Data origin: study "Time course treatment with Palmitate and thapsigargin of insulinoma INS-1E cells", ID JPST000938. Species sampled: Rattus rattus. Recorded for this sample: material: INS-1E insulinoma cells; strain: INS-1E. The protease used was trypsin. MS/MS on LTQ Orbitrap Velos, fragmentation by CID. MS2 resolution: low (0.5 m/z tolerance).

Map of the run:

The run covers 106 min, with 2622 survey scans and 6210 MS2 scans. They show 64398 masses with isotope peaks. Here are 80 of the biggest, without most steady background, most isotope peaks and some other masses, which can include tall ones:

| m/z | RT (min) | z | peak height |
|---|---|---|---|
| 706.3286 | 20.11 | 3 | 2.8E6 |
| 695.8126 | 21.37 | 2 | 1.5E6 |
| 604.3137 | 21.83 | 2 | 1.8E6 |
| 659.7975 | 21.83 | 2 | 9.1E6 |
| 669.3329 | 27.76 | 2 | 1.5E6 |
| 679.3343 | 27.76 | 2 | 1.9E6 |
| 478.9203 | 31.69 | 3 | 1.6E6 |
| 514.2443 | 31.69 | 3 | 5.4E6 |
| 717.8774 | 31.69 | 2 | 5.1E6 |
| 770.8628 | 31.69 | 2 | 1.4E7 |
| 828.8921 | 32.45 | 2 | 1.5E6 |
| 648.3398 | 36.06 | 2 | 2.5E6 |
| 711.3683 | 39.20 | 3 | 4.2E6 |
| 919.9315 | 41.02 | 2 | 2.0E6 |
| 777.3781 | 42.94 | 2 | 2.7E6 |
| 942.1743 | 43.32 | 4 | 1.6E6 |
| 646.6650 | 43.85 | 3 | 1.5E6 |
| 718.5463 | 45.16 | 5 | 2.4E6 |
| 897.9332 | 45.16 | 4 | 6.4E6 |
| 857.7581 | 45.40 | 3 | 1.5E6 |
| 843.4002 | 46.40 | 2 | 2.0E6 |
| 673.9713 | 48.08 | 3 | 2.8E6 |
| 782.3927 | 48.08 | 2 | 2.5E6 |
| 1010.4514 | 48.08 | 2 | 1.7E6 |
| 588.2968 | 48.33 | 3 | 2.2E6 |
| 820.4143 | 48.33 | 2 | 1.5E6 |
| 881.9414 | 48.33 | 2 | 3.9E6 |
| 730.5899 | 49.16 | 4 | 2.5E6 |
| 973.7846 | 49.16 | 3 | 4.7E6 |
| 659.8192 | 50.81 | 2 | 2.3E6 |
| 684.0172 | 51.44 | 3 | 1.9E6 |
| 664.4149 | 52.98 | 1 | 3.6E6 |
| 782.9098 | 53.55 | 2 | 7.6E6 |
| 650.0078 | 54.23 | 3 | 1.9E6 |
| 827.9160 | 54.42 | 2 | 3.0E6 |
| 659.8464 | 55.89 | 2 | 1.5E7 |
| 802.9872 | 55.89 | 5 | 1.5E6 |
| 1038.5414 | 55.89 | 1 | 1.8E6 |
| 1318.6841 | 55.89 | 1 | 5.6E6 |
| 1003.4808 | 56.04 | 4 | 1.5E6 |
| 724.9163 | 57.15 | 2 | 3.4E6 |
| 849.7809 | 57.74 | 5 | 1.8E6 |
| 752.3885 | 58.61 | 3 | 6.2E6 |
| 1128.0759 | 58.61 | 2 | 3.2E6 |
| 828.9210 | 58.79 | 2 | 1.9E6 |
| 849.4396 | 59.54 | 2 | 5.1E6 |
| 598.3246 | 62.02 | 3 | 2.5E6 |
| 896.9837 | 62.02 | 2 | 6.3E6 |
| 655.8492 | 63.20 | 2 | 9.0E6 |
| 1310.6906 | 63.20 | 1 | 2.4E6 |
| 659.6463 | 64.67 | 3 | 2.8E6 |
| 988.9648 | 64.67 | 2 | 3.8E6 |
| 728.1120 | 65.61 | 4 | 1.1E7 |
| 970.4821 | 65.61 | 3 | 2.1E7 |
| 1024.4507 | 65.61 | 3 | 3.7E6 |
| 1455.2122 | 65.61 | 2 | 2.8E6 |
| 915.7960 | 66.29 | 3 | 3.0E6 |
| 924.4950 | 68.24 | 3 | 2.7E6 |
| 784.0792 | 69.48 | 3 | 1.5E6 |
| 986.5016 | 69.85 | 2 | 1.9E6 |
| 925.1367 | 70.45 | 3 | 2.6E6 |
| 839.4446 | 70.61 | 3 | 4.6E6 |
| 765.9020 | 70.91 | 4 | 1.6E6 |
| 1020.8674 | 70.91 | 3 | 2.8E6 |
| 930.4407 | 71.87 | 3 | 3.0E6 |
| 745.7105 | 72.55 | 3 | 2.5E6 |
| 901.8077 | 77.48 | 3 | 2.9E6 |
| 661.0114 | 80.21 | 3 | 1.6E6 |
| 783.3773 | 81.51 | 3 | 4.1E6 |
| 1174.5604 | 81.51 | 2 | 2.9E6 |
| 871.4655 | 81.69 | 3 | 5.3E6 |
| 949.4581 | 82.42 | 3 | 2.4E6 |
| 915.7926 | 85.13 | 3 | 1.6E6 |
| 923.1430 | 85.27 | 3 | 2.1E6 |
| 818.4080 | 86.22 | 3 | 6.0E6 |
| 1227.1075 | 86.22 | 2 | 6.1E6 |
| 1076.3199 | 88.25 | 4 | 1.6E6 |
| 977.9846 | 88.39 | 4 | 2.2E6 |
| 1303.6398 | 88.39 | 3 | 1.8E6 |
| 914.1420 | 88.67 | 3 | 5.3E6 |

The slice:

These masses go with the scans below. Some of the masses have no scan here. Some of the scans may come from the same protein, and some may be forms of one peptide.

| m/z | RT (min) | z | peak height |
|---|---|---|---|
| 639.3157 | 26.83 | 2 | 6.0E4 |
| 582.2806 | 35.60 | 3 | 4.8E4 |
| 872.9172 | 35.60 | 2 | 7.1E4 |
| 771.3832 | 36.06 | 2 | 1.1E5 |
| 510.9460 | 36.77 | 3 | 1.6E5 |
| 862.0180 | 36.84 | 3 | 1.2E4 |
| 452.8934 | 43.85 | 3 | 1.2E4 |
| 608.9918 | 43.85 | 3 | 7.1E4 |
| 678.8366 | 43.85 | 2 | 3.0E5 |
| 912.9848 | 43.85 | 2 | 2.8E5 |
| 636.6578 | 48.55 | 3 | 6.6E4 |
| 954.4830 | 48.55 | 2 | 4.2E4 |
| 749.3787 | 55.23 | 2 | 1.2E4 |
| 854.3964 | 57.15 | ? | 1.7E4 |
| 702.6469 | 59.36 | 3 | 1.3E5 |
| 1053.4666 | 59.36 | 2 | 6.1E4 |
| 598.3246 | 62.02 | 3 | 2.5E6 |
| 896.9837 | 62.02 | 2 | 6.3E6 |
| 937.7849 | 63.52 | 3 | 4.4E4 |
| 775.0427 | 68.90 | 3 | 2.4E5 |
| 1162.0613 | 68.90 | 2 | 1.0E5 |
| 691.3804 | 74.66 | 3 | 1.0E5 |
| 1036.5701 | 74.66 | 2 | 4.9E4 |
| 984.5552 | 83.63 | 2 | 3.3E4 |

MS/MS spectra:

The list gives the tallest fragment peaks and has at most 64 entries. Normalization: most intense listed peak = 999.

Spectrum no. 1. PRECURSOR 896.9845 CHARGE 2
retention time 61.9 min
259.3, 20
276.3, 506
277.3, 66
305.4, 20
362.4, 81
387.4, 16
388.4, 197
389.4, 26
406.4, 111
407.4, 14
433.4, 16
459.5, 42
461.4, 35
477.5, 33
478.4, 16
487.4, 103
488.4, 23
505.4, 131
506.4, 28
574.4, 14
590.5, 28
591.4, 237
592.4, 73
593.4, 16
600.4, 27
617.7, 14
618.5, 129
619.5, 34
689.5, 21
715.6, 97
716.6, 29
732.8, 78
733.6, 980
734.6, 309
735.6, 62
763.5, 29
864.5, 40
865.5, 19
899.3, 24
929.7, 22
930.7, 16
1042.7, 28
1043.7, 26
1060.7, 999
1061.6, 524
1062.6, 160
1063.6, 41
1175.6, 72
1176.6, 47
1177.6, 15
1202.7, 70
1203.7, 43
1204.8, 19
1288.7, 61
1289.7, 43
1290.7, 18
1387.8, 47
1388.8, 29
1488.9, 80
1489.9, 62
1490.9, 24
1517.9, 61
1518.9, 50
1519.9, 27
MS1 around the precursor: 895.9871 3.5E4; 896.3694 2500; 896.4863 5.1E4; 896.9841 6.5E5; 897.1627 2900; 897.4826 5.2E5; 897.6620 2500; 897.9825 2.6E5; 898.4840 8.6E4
Suggested sequence: [iTRAQ8plex]-TVLDPVTGDLSDTR
Estimated probability: 99%
Close rivals: n/a
Assignments: 276.3 is y2+, 406.4 is b1+, 407.4 is b1+ isotope, 461.4 is y4-NH3+, 477.5 is a2+, 487.4 is b2-H2O+, 505.4 is b2+, 506.4 is b2+ isotope, 574.4 is y5-NH3+, 590.5 is a3+, 591.4 is y5+, 592.4 is y5+ isotope, 600.4 is b3-H2O+, 618.5 is b3+, 619.5 is b3+ isotope, 689.5 is y6-NH3+, 715.6 is b4-H2O+, 733.6 is b4+, 734.6 is b4+ isotope, 763.5 is y7+, 864.5 is y8+, 865.5 is y8+ isotope, 929.7 is b6+, 930.7 is b6+ isotope, 1042.7 is y10-H2O+, 1060.7 is y10+, 1061.6 is y10+ isotope, 1175.6 is y11+, 1176.6 is y11+ isotope, 1202.7 is b9+, 1203.7 is b9+ isotope, 1288.7 is y12+, 1289.7 is y12+ isotope, 1387.8 is y13+, 1388.8 is y13+ isotope, 1517.9 is b12+, 1518.9 is b12+ isotope

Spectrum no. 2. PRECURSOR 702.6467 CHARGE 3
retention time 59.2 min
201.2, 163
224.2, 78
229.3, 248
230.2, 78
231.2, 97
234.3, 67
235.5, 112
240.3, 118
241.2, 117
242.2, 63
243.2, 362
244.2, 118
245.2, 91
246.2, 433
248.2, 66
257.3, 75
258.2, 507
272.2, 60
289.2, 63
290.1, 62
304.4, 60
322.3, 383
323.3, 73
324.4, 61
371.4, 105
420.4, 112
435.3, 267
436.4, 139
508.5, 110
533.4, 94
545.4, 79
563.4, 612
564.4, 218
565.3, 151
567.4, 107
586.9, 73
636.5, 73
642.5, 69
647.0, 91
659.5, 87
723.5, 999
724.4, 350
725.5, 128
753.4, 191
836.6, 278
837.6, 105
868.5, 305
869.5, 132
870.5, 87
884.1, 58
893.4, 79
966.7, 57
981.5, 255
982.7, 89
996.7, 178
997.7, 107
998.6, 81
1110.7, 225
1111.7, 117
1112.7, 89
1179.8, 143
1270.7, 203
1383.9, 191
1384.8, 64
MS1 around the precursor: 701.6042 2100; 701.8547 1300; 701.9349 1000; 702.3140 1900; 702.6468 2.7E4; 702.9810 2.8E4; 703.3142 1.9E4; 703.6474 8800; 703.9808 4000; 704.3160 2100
Suggested sequence: [iTRAQ8plex]-DM[Oxidation]GEDLEC[Carbamidomethyl]LC[Carbamidomethyl]QIM[Oxidation]R
Estimated probability: 99%
Close rivals: n/a
Assignments: 322.3 is y2+, 420.4 is b1+, 435.3 is y3+, 545.4 is y4-H2O+, 563.4 is y4+, 564.4 is y4+ isotope, 567.4 is b2+, 723.5 is y5+, 724.4 is y5+ isotope, 753.4 is b4+, 836.6 is y6+ or b11++, 868.5 is b5+, 869.5 is b5+ isotope, 884.1 is b12-H2O++, 966.7 is b13++, 981.5 is b6+, 982.7 is b6+ isotope, 1110.7 is b7+, 1111.7 is b7+ isotope, 1270.7 is b8+, 1383.9 is b9+, 1384.8 is b9+ isotope

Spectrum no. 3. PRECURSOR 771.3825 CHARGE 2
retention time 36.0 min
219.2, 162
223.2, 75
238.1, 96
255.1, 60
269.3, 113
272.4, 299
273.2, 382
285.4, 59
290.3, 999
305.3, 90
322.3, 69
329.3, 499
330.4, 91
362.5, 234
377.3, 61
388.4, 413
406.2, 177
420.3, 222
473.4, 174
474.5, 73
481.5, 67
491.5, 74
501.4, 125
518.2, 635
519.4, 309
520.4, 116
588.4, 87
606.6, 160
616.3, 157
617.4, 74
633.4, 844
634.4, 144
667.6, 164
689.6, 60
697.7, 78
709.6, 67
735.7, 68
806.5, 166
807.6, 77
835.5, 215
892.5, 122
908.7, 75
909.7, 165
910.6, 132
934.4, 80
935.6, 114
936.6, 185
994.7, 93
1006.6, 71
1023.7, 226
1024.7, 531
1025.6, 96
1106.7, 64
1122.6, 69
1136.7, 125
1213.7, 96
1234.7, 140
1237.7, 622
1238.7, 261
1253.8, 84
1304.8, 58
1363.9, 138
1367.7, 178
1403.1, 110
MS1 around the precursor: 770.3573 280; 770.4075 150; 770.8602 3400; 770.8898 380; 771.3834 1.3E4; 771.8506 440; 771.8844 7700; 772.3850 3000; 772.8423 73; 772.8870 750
Suggested sequence: [iTRAQ8plex]-TLSTSDDVEDR
Estimated probability: 99%
Close rivals: n/a
Assignments: 272.4 is y2-H2O+, 273.2 is y2-NH3+, 290.3 is y2+, 406.2 is b1+, 491.5 is a2+, 501.4 is b2-H2O+ or y4-NH3+, 518.2 is y4+, 588.4 is b3-H2O+, 606.6 is b3+, 633.4 is y5+, 634.4 is y5+ isotope, 689.6 is b4-H2O+, 835.5 is y7+, 909.7 is b6+, 936.6 is y8+, 1023.7 is y9+, 1024.7 is b7+, 1025.6 is b7+ isotope, 1106.7 is b8-NH3+, 1136.7 is y10+, 1234.7 is b9-H2O+, 1367.7 is b10+

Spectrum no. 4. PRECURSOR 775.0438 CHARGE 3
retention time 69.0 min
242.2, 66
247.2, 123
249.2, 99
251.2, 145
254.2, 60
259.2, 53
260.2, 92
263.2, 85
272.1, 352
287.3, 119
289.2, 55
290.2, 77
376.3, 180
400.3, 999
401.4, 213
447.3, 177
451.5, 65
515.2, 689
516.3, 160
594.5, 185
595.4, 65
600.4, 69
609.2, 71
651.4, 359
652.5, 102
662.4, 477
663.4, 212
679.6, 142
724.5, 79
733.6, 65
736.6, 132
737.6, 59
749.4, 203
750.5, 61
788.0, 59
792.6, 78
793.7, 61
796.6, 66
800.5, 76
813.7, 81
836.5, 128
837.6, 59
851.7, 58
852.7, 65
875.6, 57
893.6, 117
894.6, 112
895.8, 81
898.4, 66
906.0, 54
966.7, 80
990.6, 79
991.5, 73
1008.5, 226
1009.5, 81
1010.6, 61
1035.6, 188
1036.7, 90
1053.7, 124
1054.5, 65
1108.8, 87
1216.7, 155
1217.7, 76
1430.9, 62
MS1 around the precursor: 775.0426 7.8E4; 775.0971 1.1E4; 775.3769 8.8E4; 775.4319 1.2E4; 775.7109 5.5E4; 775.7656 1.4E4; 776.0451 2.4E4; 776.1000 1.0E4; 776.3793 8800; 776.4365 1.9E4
Suggested sequence: [iTRAQ8plex]-AAFGISDSYVDGSSFDPQR
Estimated probability: 99%
Close rivals: n/a
Assignments: 376.3 is b1+, 400.3 is y3+, 401.4 is y3+ isotope, 447.3 is y8++ or b2+, 515.2 is y4+, 516.3 is y4+ isotope, 594.5 is b3+, 595.4 is b3+ isotope, 609.2 is b9++, 651.4 is b4+, 652.5 is b4+ isotope, 662.4 is y5+, 663.4 is y5+ isotope, 679.6 is y12++, 749.4 is y6+, 750.5 is y6+ isotope, 788.0 is b13++, 836.5 is y7+, 837.6 is y7+ isotope, 851.7 is b6+, 893.6 is y8+, 966.7 is b7+, 990.6 is y9-H2O+, 1008.5 is y9+, 1009.5 is y9+ isotope, 1035.6 is b8-H2O+, 1036.7 is b8-H2O+ isotope, 1053.7 is b8+, 1054.5 is b8+ isotope, 1216.7 is b9+, 1217.7 is b9+ isotope, 1430.9 is b11+

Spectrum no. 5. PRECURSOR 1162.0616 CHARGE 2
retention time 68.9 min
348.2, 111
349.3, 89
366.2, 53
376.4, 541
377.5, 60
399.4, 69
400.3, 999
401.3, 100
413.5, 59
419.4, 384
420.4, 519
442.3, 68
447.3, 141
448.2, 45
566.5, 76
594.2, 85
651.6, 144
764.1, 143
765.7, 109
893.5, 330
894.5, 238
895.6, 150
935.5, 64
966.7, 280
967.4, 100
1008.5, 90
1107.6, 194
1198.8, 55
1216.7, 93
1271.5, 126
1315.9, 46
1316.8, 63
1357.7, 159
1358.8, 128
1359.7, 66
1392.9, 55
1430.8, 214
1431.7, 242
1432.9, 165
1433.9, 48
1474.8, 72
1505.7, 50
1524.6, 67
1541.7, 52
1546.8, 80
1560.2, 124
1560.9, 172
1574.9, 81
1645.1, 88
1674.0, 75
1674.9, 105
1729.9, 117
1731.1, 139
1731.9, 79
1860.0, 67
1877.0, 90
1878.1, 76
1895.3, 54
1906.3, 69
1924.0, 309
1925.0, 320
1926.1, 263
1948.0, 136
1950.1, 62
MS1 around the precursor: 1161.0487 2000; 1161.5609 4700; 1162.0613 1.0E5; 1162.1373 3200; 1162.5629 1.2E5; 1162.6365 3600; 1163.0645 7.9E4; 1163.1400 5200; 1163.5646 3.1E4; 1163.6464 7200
The same neutral mass as scan 4, at another charge and at about the same time. Recurring here: scan 4's b1+, b4+, b7+, b9+, b11+, y3+, y8+ and y9+.
Suggested sequence: [iTRAQ8plex]-AAFGISDSYVDGSSFDPQR
Estimated probability: 99%
Close rivals: n/a
Assignments: 376.4 is b1+, 377.5 is b1+ isotope, 400.3 is y3+, 401.3 is y3+ isotope, 419.4 is a2+, 447.3 is b2+, 448.2 is b2+ isotope, 566.5 is a3+, 651.6 is b4+, 893.5 is y8+, 894.5 is y8+ isotope, 966.7 is b7+, 1008.5 is y9+, 1107.6 is y10+, 1198.8 is b9-H2O+, 1216.7 is b9+, 1315.9 is b10+, 1357.7 is y12+, 1358.8 is y12+ isotope, 1430.8 is b11+, 1541.7 is y14-H2O+, 1546.8 is a13+, 1574.9 is b13+, 1729.9 is y16+, 1731.1 is y16+ isotope, 1860.0 is y17-NH3+, 1877.0 is y17+, 1878.1 is y17+ isotope, 1924.0 is b16+, 1925.0 is b16+ isotope, 1948.0 is y18+

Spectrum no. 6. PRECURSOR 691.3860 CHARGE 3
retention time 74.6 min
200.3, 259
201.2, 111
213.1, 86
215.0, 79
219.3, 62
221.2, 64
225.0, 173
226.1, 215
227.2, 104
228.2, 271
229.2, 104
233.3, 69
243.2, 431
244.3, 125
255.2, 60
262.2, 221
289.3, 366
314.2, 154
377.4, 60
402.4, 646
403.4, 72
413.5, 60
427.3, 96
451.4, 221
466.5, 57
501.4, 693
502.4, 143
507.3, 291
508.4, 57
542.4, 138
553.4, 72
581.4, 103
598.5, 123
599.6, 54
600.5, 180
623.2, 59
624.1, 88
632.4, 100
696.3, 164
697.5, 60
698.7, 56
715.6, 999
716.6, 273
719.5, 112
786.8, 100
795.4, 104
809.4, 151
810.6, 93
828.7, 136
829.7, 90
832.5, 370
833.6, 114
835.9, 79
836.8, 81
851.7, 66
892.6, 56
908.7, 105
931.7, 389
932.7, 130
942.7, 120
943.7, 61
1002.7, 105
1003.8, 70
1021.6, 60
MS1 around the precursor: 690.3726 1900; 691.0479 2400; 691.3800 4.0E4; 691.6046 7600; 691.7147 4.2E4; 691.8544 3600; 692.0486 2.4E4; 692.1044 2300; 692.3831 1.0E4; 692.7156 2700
Suggested sequence: [iTRAQ8plex]-SDPDLVAQNIDVVLNR
Estimated probability: 90%
Close rivals: n/a
Assignments: 289.3 is y2+, 402.4 is y3+, 403.4 is y3+ isotope, 501.4 is y4+, 502.4 is y4+ isotope, 507.3 is b2+, 508.4 is b2+ isotope, 600.5 is y5+, 623.2 is b9++, 715.6 is y6+, 716.6 is y6+ isotope, 719.5 is b4+, 786.8 is b12++, 828.7 is y7+, 829.7 is y7+ isotope, 832.5 is b5+, 833.6 is b5+ isotope, 835.9 is b13++, 892.6 is b14++, 931.7 is b6+, 932.7 is b6+ isotope, 942.7 is y8+, 943.7 is y8+ isotope, 1002.7 is b7+, 1003.8 is b7+ isotope

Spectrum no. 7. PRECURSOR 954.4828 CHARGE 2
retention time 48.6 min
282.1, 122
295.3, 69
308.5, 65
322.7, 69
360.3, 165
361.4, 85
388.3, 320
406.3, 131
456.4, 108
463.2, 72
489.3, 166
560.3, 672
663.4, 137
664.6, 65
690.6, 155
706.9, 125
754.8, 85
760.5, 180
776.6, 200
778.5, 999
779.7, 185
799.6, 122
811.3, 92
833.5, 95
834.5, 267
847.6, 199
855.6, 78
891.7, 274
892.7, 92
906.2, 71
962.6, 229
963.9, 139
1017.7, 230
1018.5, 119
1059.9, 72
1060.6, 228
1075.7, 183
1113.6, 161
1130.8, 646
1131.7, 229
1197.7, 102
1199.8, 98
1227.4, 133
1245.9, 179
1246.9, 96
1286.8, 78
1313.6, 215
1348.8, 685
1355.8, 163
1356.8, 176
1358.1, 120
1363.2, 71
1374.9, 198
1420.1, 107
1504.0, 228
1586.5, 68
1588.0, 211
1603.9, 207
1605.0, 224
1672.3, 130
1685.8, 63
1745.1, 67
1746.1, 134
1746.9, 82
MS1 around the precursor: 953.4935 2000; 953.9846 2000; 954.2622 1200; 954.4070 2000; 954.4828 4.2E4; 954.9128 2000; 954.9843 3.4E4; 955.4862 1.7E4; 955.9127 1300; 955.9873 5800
Suggested sequence: [iTRAQ8plex]-TEQDLALGTDAEGQR
Estimated probability: 99%
Close rivals: n/a
Assignments: 360.3 is y3+, 388.3 is y7++, 406.3 is b1+, 489.3 is y4+, 560.3 is y5+, 663.4 is b3+, 664.6 is b3+ isotope, 760.5 is b4-H2O+, 778.5 is b4+, 779.7 is b4+ isotope, 833.5 is y8+, 891.7 is b5+, 892.7 is b5+ isotope, 962.6 is b6+, 1017.7 is y10+, 1018.5 is y10+ isotope, 1075.7 is b7+, 1130.8 is y11+, 1131.7 is y11+ isotope, 1348.8 is b10+, 1355.8 is y13-H2O+, 1356.8 is y13-NH3+, 1588.0 is b13-H2O+

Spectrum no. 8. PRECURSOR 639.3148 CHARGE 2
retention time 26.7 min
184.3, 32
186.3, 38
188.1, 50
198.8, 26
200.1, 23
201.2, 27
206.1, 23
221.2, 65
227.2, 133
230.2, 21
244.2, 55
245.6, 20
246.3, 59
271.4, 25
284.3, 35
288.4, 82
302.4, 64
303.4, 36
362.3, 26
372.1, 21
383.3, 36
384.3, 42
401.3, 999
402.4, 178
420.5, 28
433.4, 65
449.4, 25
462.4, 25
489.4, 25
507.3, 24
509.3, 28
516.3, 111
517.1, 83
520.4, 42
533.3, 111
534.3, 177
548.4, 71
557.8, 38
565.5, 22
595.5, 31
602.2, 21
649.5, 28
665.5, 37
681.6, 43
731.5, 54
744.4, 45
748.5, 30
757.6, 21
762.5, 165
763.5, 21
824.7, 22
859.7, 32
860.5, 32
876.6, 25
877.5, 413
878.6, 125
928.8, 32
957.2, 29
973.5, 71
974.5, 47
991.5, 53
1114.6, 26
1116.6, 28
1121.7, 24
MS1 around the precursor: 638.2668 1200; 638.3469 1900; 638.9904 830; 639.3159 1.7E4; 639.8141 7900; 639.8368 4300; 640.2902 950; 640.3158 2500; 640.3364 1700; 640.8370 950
Suggested sequence: [iTRAQ8plex]-NDLDDPER
Estimated probability: 98%
Close rivals: n/a
Assignments: 383.3 is y3-H2O+, 384.3 is y3-NH3+, 401.3 is y3+, 402.4 is y3+ isotope, 516.3 is y4+, 534.3 is b2+, 762.5 is b4+, 763.5 is b4+ isotope, 860.5 is b5-NH3+, 877.5 is b5+, 878.6 is b5+ isotope

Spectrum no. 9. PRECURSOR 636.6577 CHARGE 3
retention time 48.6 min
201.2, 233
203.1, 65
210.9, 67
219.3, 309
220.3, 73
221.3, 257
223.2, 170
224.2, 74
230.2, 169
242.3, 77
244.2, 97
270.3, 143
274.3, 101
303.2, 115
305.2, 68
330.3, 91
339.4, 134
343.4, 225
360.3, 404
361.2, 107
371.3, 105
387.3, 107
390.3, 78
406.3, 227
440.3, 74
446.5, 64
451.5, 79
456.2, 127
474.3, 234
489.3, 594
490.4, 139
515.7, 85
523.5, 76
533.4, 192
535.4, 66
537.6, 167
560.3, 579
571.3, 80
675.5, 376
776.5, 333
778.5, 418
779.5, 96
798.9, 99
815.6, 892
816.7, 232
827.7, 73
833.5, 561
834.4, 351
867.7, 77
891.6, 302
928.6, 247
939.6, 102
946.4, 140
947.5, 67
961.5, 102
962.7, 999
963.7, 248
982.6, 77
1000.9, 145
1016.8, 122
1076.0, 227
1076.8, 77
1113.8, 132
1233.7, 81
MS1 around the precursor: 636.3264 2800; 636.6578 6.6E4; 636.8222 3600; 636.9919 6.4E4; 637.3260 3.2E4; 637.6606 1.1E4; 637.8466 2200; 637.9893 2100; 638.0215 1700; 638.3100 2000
Same neutral mass as scan 7, in a different charge state and at about the same time. Recurring here: that scan's b1+, b4+, b5+, b6+, y3+, y4+, y5+ and y8+.
Suggested sequence: [iTRAQ8plex]-TEQDLALGTDAEGQR
Estimated probability: 99%
Close rivals: n/a
Assignments: 303.2 is y2+, 360.3 is y3+, 361.2 is y3+ isotope, 406.3 is b1+, 446.5 is b5++, 489.3 is y4+, 490.4 is y4+ isotope, 535.4 is b2+, 560.3 is y5+, 675.5 is y6+, 776.5 is y7+, 778.5 is b4+, 779.5 is b4+ isotope, 833.5 is y8+, 834.4 is y8+ isotope, 867.7 is b14++, 891.6 is b5+, 946.4 is y9+, 947.5 is y9+ isotope, 962.7 is b6+, 963.7 is b6+ isotope, 1233.7 is b9+

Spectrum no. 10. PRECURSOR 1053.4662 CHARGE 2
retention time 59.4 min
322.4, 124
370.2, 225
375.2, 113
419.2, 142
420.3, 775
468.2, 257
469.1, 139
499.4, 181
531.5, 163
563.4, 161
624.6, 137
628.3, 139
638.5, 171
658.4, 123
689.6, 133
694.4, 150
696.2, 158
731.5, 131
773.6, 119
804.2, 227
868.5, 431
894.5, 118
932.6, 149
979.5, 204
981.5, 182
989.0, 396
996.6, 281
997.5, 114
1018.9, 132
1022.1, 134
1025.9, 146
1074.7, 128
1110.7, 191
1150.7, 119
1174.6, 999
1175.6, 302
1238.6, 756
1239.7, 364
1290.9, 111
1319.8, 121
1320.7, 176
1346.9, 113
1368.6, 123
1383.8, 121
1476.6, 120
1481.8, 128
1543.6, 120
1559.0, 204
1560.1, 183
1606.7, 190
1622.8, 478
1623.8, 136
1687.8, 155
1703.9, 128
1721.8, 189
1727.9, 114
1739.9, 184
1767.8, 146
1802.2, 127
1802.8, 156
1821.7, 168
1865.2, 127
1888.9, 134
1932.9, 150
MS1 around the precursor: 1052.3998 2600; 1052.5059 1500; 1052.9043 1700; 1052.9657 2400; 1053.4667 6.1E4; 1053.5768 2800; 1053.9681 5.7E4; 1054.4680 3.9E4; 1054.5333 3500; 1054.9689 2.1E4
Same neutral mass as scan 2, in a different charge state and at about the same time. Shared peaks include that scan's b1+, b5+, b6+, b7+ and y4+.
Suggested sequence: [iTRAQ8plex]-DM[Oxidation]GEDLEC[Carbamidomethyl]LC[Carbamidomethyl]QIM[Oxidation]R
Estimated probability: 99%
Close rivals: n/a
Assignments: 420.3 is b1+, 563.4 is y4+, 868.5 is b5+, 979.5 is y7-NH3+, 981.5 is b6+, 996.6 is y7+, 997.5 is y7+ isotope, 1110.7 is b7+, 1238.6 is y9+, 1239.7 is y9+ isotope, 1543.6 is b10+, 1767.8 is b12-NH3+

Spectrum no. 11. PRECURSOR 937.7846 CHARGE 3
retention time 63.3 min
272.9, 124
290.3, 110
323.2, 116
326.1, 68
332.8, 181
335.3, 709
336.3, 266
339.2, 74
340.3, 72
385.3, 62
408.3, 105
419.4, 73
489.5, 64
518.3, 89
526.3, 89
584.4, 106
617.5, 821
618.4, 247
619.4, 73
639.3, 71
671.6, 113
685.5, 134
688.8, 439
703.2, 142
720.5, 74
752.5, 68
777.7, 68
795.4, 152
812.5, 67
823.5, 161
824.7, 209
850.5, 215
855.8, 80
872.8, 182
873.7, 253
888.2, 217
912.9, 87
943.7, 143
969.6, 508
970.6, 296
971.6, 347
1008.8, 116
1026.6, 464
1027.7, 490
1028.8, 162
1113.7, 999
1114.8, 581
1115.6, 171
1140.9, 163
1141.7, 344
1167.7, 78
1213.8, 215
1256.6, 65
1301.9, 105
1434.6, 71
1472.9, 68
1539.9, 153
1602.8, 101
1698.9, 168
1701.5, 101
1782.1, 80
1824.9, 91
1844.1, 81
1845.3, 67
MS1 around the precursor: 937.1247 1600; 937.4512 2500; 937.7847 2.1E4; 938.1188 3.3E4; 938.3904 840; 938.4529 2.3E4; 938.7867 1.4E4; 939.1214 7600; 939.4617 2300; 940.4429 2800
Suggested sequence: [iTRAQ8plex]-NVM[Oxidation]SAFGLTDDQVSGPPSAPTEDR
Estimated probability: 99%
Close rivals: n/a
Assignments: 290.3 is y2+, 617.5 is y5+, 618.4 is y5+ isotope, 752.5 is b4+, 823.5 is b5+, 872.8 is y8+, 969.6 is y9+, 1026.6 is y10+, 1027.7 is b7+, 1028.8 is b7+ isotope, 1113.7 is y11+, 1114.8 is y11+ isotope, 1140.9 is b8+, 1213.8 is a9+, 1698.9 is b13+

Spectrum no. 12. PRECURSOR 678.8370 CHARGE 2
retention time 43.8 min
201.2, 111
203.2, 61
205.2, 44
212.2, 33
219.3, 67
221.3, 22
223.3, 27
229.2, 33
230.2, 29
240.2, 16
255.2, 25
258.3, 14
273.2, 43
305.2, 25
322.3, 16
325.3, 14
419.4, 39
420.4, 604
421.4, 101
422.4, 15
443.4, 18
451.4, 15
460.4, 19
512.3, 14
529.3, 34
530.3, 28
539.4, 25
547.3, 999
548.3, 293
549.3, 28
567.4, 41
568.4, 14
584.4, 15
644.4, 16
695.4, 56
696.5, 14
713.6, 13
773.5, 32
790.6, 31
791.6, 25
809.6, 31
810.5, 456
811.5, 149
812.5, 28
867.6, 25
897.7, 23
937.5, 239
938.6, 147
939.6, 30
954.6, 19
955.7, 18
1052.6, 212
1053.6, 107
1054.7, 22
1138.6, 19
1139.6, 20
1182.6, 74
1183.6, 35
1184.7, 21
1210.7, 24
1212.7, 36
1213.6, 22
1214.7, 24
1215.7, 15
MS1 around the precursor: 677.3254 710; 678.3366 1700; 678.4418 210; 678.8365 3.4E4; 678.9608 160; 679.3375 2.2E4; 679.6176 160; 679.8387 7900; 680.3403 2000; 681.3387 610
Suggested sequence: [iTRAQ8plex]-DFQDSGLDR
Estimated probability: 99%
Close rivals: n/a
Assignments: 273.2 is y2-NH3+, 420.4 is b1+, 421.4 is b1+ isotope, 529.3 is y5-H2O+, 539.4 is a2+, 547.3 is y5+, 548.3 is y5+ isotope, 567.4 is b2+, 568.4 is b2+ isotope, 644.4 is y6-H2O+, 695.4 is b3+, 696.5 is b3+ isotope, 790.6 is y7+, 810.5 is b4+, 811.5 is b4+ isotope, 937.5 is y8+, 938.6 is y8+ isotope, 1182.6 is b8+, 1183.6 is b8+ isotope

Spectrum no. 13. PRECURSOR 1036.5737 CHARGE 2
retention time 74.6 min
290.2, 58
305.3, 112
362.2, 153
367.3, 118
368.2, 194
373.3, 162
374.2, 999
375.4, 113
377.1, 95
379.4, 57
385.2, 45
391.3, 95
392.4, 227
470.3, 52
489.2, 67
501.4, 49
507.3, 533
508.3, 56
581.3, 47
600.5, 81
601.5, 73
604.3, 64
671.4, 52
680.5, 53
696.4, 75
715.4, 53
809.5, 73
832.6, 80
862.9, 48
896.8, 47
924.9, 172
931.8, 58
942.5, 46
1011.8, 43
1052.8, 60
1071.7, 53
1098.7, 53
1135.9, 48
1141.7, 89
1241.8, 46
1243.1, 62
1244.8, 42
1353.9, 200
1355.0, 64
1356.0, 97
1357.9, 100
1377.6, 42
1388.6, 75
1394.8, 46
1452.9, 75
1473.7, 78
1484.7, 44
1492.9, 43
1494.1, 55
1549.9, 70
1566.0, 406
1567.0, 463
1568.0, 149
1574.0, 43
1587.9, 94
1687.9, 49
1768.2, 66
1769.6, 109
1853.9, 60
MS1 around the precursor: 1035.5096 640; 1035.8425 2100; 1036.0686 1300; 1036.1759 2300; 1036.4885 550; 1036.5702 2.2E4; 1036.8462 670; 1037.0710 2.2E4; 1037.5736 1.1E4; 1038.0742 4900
Same neutral mass as scan 6, at another charge and at about the same time. Shared peaks include that scan's b2+, b5+, y4+, y5+, y6+ and y8+.
Suggested sequence: [iTRAQ8plex]-SDPDLVAQNIDVVLNR
Estimated probability: 90%
Close rivals: n/a
Assignments: 392.4 is b1+, 501.4 is y4+, 507.3 is b2+, 508.3 is b2+ isotope, 600.5 is y5+, 604.3 is b3+, 715.4 is y6+, 832.6 is b5+, 942.5 is y8+, 1052.8 is y9-H2O+, 1141.7 is y10+, 1244.8 is b9+, 1353.9 is y12+, 1355.0 is y12+ isotope, 1357.9 is b10+, 1566.0 is y14+, 1567.0 is y14+ isotope

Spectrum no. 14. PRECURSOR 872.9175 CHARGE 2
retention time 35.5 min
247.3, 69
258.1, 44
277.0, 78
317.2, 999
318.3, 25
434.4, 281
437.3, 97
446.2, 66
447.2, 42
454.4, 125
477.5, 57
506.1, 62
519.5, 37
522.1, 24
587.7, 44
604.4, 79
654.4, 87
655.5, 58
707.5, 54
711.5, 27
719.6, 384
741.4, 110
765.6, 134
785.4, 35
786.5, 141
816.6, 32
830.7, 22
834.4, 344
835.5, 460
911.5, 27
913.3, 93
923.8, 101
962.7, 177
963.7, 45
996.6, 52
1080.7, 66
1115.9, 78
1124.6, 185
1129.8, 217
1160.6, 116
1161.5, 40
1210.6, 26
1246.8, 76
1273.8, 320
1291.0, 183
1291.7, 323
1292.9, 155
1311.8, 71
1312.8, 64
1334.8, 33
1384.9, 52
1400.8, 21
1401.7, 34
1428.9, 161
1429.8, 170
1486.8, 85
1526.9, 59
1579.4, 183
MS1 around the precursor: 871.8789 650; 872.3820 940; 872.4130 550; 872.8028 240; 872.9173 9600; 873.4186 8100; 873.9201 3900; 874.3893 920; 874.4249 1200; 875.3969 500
Suggested sequence: [iTRAQ8plex]-EAVDDQESLHPSN
Estimated probability: 99%
Close rivals: n/a
Assignments: 317.2 is y3+, 434.4 is b1+, 437.3 is y4-NH3+, 454.4 is y4+, 477.5 is a2+, 604.4 is b3+, 654.4 is y6+, 719.6 is b4+, 765.6 is y7-H2O+, 816.6 is b5-H2O+, 911.5 is y8+, 962.7 is b6+, 963.7 is b6+ isotope, 1124.6 is y10-NH3+, 1160.6 is b8-H2O+, 1161.5 is b8-H2O+ isotope, 1273.8 is b9-H2O+, 1291.7 is b9+, 1292.9 is b9+ isotope, 1311.8 is y12+, 1312.8 is y12+ isotope, 1400.8 is a10+, 1428.9 is b10+, 1429.8 is b10+ isotope

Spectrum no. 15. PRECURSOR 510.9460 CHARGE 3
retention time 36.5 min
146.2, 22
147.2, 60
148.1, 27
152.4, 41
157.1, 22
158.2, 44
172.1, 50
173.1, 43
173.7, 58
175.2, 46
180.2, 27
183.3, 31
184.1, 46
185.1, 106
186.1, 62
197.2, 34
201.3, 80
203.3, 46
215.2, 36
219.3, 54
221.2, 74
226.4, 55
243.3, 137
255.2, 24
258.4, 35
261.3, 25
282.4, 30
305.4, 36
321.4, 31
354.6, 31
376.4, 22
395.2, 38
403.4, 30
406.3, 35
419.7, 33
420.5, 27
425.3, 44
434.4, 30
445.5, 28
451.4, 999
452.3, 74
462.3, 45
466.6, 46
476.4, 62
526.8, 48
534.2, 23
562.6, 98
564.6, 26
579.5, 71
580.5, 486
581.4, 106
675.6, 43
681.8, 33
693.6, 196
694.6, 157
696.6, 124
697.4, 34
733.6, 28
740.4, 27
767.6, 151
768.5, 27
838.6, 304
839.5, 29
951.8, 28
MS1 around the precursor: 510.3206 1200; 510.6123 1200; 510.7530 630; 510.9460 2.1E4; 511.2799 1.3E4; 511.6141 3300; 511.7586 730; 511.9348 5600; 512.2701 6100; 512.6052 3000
Suggested sequence: [iTRAQ8plex]-M[Oxidation]QLEEEK[iTRAQ8plex]
Estimated probability: 60%
Close rivals: [iTRAQ8plex]-EDM[Oxidation]AALEK[iTRAQ8plex] (prob. 15%); something else (prob. 25%)
Assignments for the first candidate: 434.4 is y1-NH3+, 451.4 is y1+, 562.6 is y2-H2O+ or b2-H2O+, 580.5 is y2+, 581.4 is y2+ isotope, 693.6 is b3+, 838.6 is y4+, 839.5 is y4+ isotope

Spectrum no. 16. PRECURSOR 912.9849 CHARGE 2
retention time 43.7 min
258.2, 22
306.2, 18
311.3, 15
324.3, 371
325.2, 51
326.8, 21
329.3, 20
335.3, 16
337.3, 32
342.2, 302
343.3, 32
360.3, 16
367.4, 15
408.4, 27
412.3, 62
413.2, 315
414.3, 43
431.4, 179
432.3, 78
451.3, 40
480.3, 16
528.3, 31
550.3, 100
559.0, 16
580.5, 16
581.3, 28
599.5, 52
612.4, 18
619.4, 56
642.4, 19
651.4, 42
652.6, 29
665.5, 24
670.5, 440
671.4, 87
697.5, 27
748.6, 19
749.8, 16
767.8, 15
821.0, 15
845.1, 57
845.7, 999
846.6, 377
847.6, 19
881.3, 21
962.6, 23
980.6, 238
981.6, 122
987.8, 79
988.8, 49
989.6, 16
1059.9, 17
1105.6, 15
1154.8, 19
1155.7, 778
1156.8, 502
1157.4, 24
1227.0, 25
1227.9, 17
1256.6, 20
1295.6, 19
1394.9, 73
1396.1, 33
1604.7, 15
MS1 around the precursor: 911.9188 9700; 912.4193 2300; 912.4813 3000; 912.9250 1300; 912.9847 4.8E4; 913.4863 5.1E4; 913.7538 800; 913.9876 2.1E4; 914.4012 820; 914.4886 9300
Suggested sequence: [Acetyl]-SETAPAAPAAAPPAEK[iTRAQ8plex]
Estimated probability: 99%
Close rivals: n/a
Assignments: 342.2 is b3-H2O+, 413.2 is b4-H2O+, 414.3 is b4-H2O+ isotope, 431.4 is b4+, 451.3 is y1+, 528.3 is b5+, 580.5 is y2+, 581.3 is b6-H2O+, 599.5 is b6+, 651.4 is y3+, 670.5 is b7+, 671.4 is b7+ isotope, 748.6 is y4+, 845.7 is y5+, 846.6 is y5+ isotope, 962.6 is b11-H2O+, 980.6 is b11+, 981.6 is b11+ isotope, 987.8 is y7+, 988.8 is y7+ isotope, 1155.7 is y9+, 1156.8 is y9+ isotope, 1227.0 is y10+, 1394.9 is y12+

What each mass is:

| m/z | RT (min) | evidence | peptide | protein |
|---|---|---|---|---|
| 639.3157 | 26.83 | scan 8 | [iTRAQ8plex]-NDLDDPER | Sf3b3 |
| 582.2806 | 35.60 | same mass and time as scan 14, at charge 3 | [iTRAQ8plex]-EAVDDQESLHPSN | Chgb |
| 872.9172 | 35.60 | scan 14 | [iTRAQ8plex]-EAVDDQESLHPSN | Chgb |
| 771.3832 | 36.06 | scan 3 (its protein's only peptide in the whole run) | [iTRAQ8plex]-TLSTSDDVEDR | Exoc4 (rests on one peptide) |
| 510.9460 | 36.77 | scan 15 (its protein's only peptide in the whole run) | [iTRAQ8plex]-M[Oxidation]QLEEEK[iTRAQ8plex] (uncertain) | Mrtfb, if the peptide is right (rests on one peptide) |
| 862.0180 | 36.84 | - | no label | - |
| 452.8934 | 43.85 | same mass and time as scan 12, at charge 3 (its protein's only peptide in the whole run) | [iTRAQ8plex]-DFQDSGLDR | Tbcc (rests on one peptide) |
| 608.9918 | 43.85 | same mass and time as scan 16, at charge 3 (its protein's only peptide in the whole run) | [Acetyl]-SETAPAAPAAAPPAEK[iTRAQ8plex] | H1f2 (rests on one peptide) |
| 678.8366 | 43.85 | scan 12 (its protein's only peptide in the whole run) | [iTRAQ8plex]-DFQDSGLDR | Tbcc (rests on one peptide) |
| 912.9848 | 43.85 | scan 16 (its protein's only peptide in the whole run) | [Acetyl]-SETAPAAPAAAPPAEK[iTRAQ8plex] | H1f2 (rests on one peptide) |
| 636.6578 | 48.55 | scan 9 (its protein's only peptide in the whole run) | [iTRAQ8plex]-TEQDLALGTDAEGQR | Stxbp3 (rests on one peptide) |
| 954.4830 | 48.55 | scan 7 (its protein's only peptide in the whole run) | [iTRAQ8plex]-TEQDLALGTDAEGQR | Stxbp3 (rests on one peptide) |
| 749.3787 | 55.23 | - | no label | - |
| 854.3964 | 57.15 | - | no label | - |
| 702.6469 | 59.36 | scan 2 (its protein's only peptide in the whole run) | [iTRAQ8plex]-DM[Oxidation]GEDLEC[Carbamidomethyl]LC[Carbamidomethyl]QIM[Oxidation]R | Eif4g2 (rests on one peptide) |
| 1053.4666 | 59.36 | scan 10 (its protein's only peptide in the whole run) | [iTRAQ8plex]-DM[Oxidation]GEDLEC[Carbamidomethyl]LC[Carbamidomethyl]QIM[Oxidation]R | Eif4g2 (rests on one peptide) |
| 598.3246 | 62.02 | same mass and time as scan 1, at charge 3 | [iTRAQ8plex]-TVLDPVTGDLSDTR | Sf3b3 |
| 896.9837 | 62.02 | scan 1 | [iTRAQ8plex]-TVLDPVTGDLSDTR | Sf3b3 |
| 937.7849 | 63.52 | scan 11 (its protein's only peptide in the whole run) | [iTRAQ8plex]-NVM[Oxidation]SAFGLTDDQVSGPPSAPTEDR | Tfg (rests on one peptide) |
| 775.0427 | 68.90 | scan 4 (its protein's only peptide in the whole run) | [iTRAQ8plex]-AAFGISDSYVDGSSFDPQR | Srrm2 (rests on one peptide) |
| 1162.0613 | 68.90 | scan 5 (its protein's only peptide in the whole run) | [iTRAQ8plex]-AAFGISDSYVDGSSFDPQR | Srrm2 (rests on one peptide) |
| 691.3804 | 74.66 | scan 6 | [iTRAQ8plex]-SDPDLVAQNIDVVLNR | Nxf1 |
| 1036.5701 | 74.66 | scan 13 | [iTRAQ8plex]-SDPDLVAQNIDVVLNR | Nxf1 |
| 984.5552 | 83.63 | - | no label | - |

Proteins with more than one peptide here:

- Scans 1 and 8: 2 peptides of Splicing factor 3B subunit 3 (Sf3b3, E9PT66, Rattus norvegicus). These scans cover residues 276-283 and 677-690 of its 1217 residues.